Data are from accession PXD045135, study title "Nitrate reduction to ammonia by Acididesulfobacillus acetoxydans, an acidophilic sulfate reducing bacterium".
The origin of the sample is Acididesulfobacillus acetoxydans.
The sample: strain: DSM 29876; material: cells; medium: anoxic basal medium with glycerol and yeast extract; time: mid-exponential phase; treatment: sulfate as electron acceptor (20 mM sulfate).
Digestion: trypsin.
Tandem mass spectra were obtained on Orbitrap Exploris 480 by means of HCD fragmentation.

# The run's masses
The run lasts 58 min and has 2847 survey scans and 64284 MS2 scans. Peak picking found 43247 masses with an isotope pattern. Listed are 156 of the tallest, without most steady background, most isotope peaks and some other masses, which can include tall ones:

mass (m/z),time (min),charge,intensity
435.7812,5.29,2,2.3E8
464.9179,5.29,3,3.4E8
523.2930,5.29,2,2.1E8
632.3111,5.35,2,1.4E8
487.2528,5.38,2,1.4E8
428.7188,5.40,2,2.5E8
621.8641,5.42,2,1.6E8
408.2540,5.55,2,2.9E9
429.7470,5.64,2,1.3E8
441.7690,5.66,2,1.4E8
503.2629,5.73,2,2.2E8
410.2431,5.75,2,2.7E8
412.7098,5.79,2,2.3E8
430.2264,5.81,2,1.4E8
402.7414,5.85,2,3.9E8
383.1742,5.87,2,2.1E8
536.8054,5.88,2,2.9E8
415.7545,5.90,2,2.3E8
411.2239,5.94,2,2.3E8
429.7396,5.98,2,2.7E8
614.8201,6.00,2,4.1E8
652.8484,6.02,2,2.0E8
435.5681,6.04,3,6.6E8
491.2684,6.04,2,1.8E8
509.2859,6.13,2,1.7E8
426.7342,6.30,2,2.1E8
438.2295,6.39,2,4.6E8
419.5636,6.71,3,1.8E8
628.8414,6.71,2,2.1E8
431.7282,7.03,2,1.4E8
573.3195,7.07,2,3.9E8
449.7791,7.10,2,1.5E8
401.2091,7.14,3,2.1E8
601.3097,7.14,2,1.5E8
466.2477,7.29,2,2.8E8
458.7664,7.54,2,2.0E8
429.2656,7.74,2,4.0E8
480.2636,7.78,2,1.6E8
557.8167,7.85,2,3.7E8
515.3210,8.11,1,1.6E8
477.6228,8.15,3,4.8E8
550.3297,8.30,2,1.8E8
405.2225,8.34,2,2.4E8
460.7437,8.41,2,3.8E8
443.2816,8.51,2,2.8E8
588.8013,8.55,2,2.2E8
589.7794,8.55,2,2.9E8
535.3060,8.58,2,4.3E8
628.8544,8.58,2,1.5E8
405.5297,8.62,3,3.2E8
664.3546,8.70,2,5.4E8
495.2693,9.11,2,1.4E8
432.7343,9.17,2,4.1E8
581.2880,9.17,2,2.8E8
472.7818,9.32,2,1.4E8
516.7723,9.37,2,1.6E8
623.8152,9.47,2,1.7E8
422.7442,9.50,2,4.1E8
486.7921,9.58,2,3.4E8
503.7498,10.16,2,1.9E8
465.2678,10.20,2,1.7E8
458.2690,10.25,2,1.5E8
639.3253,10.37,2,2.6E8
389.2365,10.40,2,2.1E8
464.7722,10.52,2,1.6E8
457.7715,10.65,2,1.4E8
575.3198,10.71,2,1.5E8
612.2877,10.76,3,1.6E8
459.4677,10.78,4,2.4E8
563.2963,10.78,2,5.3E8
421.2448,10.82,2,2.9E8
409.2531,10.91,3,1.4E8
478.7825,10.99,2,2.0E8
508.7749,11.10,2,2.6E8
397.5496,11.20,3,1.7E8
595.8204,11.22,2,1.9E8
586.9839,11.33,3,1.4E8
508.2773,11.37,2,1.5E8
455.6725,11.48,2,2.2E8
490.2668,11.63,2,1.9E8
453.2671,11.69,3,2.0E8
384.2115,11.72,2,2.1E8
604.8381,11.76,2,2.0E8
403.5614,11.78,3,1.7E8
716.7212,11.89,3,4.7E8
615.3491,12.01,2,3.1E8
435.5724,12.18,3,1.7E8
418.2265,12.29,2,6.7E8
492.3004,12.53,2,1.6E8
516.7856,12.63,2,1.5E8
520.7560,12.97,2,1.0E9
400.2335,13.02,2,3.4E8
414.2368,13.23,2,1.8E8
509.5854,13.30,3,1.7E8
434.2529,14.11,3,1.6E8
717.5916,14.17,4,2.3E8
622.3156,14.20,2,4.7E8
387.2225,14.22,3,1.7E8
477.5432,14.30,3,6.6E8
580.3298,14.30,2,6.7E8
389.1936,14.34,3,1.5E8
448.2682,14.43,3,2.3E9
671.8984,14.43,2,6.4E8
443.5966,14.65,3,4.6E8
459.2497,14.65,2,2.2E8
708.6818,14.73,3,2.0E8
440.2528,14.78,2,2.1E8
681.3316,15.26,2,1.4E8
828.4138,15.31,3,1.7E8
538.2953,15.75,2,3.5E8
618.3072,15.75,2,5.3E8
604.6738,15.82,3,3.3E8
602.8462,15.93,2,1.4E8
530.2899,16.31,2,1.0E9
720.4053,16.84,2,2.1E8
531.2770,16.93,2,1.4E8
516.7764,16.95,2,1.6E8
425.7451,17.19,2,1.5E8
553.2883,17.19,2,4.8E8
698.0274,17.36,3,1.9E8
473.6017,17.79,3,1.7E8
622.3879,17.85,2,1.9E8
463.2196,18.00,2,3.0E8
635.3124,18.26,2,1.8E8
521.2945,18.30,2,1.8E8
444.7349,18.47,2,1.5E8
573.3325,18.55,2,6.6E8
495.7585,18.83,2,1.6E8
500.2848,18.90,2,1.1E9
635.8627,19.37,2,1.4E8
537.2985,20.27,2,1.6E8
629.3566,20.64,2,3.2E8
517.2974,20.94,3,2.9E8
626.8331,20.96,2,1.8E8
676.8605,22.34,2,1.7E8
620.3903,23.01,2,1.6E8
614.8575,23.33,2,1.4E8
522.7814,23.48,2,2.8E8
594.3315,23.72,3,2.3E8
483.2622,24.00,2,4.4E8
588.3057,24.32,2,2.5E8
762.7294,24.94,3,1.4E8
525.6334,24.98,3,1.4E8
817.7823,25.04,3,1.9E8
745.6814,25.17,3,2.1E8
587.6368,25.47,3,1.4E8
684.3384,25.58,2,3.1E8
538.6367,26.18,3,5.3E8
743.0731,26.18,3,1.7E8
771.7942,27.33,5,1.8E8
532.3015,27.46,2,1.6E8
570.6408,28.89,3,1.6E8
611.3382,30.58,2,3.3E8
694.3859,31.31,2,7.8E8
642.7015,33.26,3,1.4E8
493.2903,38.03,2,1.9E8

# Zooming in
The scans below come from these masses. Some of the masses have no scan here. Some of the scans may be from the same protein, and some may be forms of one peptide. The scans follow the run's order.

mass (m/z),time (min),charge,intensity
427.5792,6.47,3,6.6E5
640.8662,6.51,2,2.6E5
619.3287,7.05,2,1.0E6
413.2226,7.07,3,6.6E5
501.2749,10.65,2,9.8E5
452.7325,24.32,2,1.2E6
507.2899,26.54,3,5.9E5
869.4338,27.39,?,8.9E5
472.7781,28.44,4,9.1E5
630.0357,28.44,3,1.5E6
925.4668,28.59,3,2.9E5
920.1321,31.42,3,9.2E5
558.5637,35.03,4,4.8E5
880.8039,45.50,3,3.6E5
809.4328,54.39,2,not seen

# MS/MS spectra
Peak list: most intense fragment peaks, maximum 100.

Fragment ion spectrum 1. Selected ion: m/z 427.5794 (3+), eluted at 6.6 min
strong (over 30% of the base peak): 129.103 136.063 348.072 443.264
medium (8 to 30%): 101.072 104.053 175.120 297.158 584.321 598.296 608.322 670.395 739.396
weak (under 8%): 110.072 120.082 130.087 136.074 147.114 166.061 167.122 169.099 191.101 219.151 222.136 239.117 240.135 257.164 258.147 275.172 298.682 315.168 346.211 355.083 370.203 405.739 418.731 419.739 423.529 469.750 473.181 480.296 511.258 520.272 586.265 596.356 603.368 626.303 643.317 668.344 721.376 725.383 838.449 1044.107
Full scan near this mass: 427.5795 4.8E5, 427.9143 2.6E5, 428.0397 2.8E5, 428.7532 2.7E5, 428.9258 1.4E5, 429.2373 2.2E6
Marked peaks: 147.114 y1 +K; 275.172 y2 +Q; 346.211 y3 +A; 443.264 y4 +P; 222.136 y4²⁺; 670.395 y7 +GAV; 469.750 y9²⁺ +HM; 520.272 y10²⁺ +T; 584.321 y11²⁺ +K; 480.296 b4; 739.396 b7 +MGA; 370.203 b7²⁺; 419.739 b8²⁺ +V; 129.103 y1-H2O; 130.087 y1-NH3; 257.164 y2-H2O; 258.147 y2-NH3; 721.376 b7-H2O; 297.158 int(PAQ); 101.072 imm Q; 104.053 imm M; 110.072 imm H
Sequences that fit:
* LKTHMGAVPAQK (prob. 0.99)

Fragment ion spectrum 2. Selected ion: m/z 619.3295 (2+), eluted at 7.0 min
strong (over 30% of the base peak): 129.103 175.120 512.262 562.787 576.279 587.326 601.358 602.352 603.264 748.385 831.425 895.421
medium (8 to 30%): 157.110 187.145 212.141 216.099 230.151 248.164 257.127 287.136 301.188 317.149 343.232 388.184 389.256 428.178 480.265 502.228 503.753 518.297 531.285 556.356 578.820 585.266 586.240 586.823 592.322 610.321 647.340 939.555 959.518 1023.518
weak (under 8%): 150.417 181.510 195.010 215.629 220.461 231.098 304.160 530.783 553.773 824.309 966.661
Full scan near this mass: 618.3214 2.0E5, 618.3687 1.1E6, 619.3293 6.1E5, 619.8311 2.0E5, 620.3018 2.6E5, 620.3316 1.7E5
Marked peaks: 175.120 y1 +R; 389.256 y3 +LT; 518.297 y4 +E; 647.340 y5 +E; 748.385 y6 +T; 895.421 y7 +M[Oxidation]; 1023.518 y8 +K; 512.262 y8²⁺; 562.787 y9²⁺ +T; 343.232 b3 +LTK; 157.110 y1-H2O; 831.425 y7-CH4SO; 959.518 y8-CH4SO; 480.265 y8-CH4SO²⁺; 503.753 y8-NH3²⁺; 553.773 y9-H2O²⁺; 187.145 a2; 587.326 p-CH4SO²⁺; 610.321 p-H2O²⁺
Sequences that fit:
* LTKM[Oxidation]TEELTR (prob. 0.99)

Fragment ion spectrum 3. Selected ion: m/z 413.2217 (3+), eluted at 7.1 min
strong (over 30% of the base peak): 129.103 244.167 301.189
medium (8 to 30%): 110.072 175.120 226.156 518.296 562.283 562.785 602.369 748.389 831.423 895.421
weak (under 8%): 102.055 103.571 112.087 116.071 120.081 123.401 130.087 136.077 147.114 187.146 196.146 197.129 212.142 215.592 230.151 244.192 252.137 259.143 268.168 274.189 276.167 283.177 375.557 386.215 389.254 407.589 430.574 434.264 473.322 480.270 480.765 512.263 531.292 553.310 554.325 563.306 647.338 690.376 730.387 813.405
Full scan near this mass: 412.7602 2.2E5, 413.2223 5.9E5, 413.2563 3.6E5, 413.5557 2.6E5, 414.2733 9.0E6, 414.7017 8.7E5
Same neutral mass as scan 2, in a different charge state and at about the same time. Recurring here: scan 2's y1, y3, y4, y5, y6, y7, y8²⁺ and y9²⁺.
Marked peaks: 175.120 y1 +R; 276.167 y2 +T; 389.254 y3 +L; 518.296 y4 +E; 647.338 y5 +E; 748.389 y6 +T; 895.421 y7 +M[Oxidation]; 512.263 y8²⁺ +K; 562.785 y9²⁺ +T; 259.143 y2-NH3; 831.423 y7-CH4SO; 197.129 b2-H2O; 187.146 a2; 102.055 imm E; 112.087 imm R-NH3
Sequences that fit:
* LTKM[Oxidation]TEELTR (prob. 0.99)

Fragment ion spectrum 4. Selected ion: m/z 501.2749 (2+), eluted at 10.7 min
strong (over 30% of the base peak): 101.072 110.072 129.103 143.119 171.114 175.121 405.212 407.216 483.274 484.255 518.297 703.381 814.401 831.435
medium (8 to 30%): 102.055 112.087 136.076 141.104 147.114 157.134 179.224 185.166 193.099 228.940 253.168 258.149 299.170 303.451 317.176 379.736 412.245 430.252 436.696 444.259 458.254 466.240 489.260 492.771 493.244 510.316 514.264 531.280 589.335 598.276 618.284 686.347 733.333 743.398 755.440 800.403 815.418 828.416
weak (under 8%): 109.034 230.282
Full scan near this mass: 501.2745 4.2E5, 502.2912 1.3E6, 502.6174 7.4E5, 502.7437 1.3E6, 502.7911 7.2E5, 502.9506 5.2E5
Marked peaks: 175.121 y1 +R; 405.212 y3 +TE; 518.297 y4 +L; 589.335 y5 +A; 703.381 y6 +N; 831.435 y7 +Q; 171.114 b2 +AV; 299.170 b3 +Q; 484.255 b5 +NA; 686.347 y6-NH3; 407.216 y7-H2O²⁺; 466.240 b5-H2O; 143.119 a2; 101.072 imm Q; 102.055 imm E; 112.087 imm R-NH3
Sequences that fit:
* AVQNALTER (prob. 0.99)

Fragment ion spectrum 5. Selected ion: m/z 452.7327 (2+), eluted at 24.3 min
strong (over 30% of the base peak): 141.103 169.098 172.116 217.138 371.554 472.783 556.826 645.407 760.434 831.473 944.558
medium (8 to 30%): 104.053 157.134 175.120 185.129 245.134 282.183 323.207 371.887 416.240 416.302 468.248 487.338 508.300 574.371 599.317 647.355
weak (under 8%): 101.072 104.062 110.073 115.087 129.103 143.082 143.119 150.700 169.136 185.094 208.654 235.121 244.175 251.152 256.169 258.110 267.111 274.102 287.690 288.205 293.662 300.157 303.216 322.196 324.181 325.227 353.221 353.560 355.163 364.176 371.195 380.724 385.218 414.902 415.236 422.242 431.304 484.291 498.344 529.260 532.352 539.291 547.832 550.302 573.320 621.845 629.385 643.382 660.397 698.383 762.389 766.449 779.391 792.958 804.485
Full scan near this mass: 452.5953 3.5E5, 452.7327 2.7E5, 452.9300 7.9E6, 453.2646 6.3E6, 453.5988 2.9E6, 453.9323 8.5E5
Marked peaks: 175.120 y1 +R; 288.205 y2 +L; 550.302 y4 +FD; 647.355 y5 +P; 324.181 y5²⁺; 762.389 y6 +D; 143.082 b2 +AA; 258.110 b3 +D; 355.163 b4 +P; 385.218 y3-H2O; 115.087 a2
Sequences that fit:
* AADPFDLR (prob. 0.90)
Probably co-isolated: MLPALADASALKR [z=3] - 245.134 b2; 303.216 y2; 416.302 y3; 487.338 y4; 574.371 y5; 645.407 y6; 760.434 y7; 831.473 y8; 944.558 y9

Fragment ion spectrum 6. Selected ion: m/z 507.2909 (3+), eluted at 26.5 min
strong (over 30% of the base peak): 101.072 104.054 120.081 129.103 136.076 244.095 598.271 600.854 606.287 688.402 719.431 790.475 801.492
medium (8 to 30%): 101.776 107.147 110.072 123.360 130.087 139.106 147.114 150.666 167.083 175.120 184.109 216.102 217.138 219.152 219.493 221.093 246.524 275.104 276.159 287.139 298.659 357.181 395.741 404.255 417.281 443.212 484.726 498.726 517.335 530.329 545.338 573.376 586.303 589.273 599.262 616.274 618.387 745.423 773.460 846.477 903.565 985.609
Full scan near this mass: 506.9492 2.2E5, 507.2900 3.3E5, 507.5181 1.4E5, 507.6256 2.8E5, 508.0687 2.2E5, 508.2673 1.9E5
Marked peaks: 147.114 y1 +K; 417.281 y4 +AKA; 573.376 y6 +GV; 688.402 y7 +D; 801.492 y8 +L; 985.609 y10 +AI; 600.854 y12²⁺ +SQ; 221.093 b2 +YG; 606.287 b6; 129.103 y1-H2O; 130.087 y1-NH3; 287.139 int(SQA); 101.072 imm Q; 136.076 imm Y
Sequences that fit:
* YGVSQAILDGVAKAK (prob. 0.99)
Probably co-isolated: QMLDQIATTLKEK [z=3] - 276.159 y2; 404.255 y3; 517.335 y4; 618.387 y5; 719.431 y6; 790.475 y7

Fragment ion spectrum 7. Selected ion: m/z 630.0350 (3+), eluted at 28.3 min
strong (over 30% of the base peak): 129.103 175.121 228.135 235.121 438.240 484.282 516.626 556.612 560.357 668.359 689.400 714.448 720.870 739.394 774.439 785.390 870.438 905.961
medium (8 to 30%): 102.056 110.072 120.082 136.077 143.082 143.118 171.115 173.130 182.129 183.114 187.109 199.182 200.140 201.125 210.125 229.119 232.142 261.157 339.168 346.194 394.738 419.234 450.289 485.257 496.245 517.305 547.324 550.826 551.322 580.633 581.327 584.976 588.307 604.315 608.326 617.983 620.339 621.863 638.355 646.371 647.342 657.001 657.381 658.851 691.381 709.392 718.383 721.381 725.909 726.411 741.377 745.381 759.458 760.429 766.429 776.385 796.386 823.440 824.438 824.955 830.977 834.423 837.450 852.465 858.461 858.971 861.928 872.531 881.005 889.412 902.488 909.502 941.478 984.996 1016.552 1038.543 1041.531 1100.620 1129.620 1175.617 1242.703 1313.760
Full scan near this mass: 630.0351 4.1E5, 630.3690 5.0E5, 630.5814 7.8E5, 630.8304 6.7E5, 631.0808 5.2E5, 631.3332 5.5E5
Marked peaks: 175.121 y1 +R; 232.142 y2 +G; 560.357 y5 +SKL; 689.400 y6 +E; 394.738 y7²⁺ +V; 902.488 y8 +N; 1016.552 y9 +N; 1129.620 y10 +I; 1242.703 y11 +L; 621.863 y11²⁺; 1313.760 y12 +A; 657.381 y12²⁺; 725.909 y13²⁺ +H; 774.439 y14²⁺ +P; 830.977 y15²⁺ +L; 228.135 b3 +AGV; 646.371 b7; 759.458 b8 +L; 872.531 b9 +I; 1100.620 b11 +NN; 210.125 b3-H2O; 200.140 a3; 102.056 imm E; 110.072 imm H; 726.411 y13²⁺ M+1
Sequences that fit:
* AGVLPHALINNVESKLGR (prob. 0.99)

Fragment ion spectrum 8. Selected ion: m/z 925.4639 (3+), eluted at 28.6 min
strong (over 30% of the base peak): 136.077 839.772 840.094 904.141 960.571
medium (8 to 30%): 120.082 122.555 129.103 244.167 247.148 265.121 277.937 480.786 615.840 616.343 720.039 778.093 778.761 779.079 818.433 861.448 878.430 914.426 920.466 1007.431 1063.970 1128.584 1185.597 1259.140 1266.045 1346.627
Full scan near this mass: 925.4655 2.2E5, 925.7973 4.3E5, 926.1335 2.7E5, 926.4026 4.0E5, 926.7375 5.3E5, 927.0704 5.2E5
Marked peaks: 615.840 y12²⁺; 1259.140 y23²⁺; 1128.584 b10; 1185.597 b11 +G; 129.103 y1-H2O; 120.082 imm F; 616.343 y12²⁺ M+1
Sequences that fit:
* AADPFDLRIEGPM[Oxidation]DAGSKEGQLEALK (prob. 0.60)

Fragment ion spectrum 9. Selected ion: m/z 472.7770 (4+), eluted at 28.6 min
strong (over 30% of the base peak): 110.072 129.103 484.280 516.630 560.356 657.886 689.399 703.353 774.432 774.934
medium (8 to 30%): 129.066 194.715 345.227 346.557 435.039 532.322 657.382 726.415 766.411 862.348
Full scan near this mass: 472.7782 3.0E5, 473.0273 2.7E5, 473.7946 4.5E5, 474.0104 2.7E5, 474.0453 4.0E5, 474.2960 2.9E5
Same neutral mass as scan 7, in a different charge state and at about the same time. Recurring here: that scan's y5, y6, y12²⁺ and y14²⁺.
Marked peaks: 345.227 y3 +LGR; 560.356 y5 +SK; 689.399 y6 +E; 657.382 y12²⁺; 484.280 y13³⁺ +H; 774.432 y14²⁺ +P; 516.630 y14³⁺; 129.066 b2 +AG; 110.072 imm H; 657.886 y12²⁺ M+1; 774.934 y14²⁺ M+1
Sequences that fit:
* AGVLPHALINNVESKLGR (prob. 0.90)

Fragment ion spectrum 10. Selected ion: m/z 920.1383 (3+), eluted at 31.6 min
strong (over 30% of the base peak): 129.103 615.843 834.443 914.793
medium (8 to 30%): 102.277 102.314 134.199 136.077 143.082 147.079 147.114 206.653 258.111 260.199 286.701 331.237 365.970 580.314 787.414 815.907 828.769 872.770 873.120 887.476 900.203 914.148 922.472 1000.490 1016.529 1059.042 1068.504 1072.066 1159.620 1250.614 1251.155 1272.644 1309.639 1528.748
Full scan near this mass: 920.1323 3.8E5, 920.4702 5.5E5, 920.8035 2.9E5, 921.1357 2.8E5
Against scan 5, the neutral mass is about 1853.94 Da heavier. The peaks in common include that scan's b2 and b3. Shifted by that mass, divided by the ion's charge: scan 5's y5²⁺ to 1251.155 (y23²⁺ here).
Marked peaks: 147.114 y1 +K; 260.199 y2 +L; 331.237 y3 +A; 887.476 y8; 1159.620 y11 +GSK; 580.314 y11²⁺; 615.843 y12²⁺ +A; 787.414 y15²⁺ +PMD; 815.907 y16²⁺ +G; 1251.155 y23²⁺; 143.082 b2 +AA; 258.111 b3 +D; 1528.748 b14; 129.103 y1-H2O; 914.148 p-H2O³⁺
Sequences that fit:
* AADPFDLRIEGPMDAGSKEGQLEALK (prob. 0.90)

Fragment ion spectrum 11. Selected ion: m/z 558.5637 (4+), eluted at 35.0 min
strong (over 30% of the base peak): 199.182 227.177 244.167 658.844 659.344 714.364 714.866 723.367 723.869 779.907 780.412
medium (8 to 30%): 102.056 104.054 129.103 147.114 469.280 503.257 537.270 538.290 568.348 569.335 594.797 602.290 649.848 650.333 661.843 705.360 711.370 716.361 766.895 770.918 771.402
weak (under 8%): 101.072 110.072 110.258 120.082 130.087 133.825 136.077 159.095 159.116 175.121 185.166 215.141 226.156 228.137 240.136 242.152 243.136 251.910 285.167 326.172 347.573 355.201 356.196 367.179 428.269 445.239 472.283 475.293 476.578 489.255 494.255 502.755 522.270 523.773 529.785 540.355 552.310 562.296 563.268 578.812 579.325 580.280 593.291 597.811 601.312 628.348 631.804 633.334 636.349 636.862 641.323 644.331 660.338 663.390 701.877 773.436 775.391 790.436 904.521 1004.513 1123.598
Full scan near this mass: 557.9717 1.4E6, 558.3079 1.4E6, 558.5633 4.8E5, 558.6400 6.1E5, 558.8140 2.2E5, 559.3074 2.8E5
Marked peaks: none
Sequences that fit: no reliable match

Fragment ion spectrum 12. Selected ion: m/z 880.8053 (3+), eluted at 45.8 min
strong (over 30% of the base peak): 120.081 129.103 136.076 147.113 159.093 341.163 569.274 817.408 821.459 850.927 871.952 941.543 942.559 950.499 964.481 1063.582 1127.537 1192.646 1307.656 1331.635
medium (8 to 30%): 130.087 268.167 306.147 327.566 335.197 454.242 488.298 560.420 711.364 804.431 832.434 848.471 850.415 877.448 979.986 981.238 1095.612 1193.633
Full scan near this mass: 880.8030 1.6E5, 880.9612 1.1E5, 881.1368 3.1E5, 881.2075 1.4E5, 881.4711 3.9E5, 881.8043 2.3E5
Marked peaks: 147.113 y1 +K; 817.408 y7; 964.481 y8 +F; 1127.537 y9 +Y; 1331.635 y11 +GF; 850.415 y15²⁺; 941.543 b9; 1095.612 b11 +PG; 129.103 y1-H2O; 130.087 y1-NH3; 268.167 int(PGL); 306.147 int(TGF); 120.081 imm F; 136.076 imm Y
Sequences that fit:
* MKIVDVLAAPGLTGFYFDDQQAIK (prob. 0.90)

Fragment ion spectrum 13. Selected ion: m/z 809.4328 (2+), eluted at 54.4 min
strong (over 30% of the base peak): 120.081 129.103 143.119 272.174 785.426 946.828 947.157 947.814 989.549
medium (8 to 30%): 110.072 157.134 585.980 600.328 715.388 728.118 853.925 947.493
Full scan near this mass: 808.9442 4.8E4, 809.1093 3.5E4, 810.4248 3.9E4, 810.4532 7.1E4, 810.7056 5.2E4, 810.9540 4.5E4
Marked peaks: 989.549 y8; 785.426 b6; 110.072 imm H
Sequences that fit:
* RHTYARMARSVNR (prob. 0.60)

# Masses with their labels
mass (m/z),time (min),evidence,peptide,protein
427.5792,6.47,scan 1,LKTHMGAVPAQK,MotA/TolQ/ExbB proton channel family (A0A8S0WI96)
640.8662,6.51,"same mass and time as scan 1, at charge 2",LKTHMGAVPAQK,MotA/TolQ/ExbB proton channel family (A0A8S0WI96)
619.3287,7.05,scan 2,LTKM[Oxidation]TEELTR,methylaspartate ammonia-lyase (A0A8S0WDS4)
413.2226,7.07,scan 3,LTKM[Oxidation]TEELTR,methylaspartate ammonia-lyase (A0A8S0WDS4)
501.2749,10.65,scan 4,AVQNALTER,GDP-mannose-dependent alpha-mannosyltransferase (A0A8S0W2A1)
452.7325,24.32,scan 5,AADPFDLR,methylaspartate ammonia-lyase (A0A8S0WDS4)
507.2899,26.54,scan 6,YGVSQAILDGVAKAK,methylaspartate ammonia-lyase (A0A8S0WDS4)
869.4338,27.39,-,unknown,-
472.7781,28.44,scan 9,AGVLPHALINNVESKLGR,methylaspartate ammonia-lyase (A0A8S0WDS4)
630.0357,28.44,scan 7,AGVLPHALINNVESKLGR,methylaspartate ammonia-lyase (A0A8S0WDS4)
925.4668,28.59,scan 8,AADPFDLRIEGPM[Oxidation]DAGSKEGQLEALK (uncertain),"methylaspartate ammonia-lyase (A0A8S0WDS4), if the peptide is right"
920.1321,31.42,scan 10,AADPFDLRIEGPMDAGSKEGQLEALK,methylaspartate ammonia-lyase (A0A8S0WDS4)
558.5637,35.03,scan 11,unknown,-
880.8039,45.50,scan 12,MKIVDVLAAPGLTGFYFDDQQAIK,methylaspartate ammonia-lyase (A0A8S0WDS4)
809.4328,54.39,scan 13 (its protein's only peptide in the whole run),RHTYARMARSVNR (uncertain),"Ribulose-phosphate binding barrel protein (A0A8S0Y3N4), if the peptide is right (rests on one peptide)"

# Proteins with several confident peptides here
- Scans 2, 3, 5, 6, 7, 9, 10 and 12: 6 peptides of methylaspartate ammonia-lyase (DEACI_0128, A0A8S0WDS4). These scans cover residues 1-24, 112-121, 133-147, 190-207 and 264-289 of its 425 residues. Scan 8 may belong here too.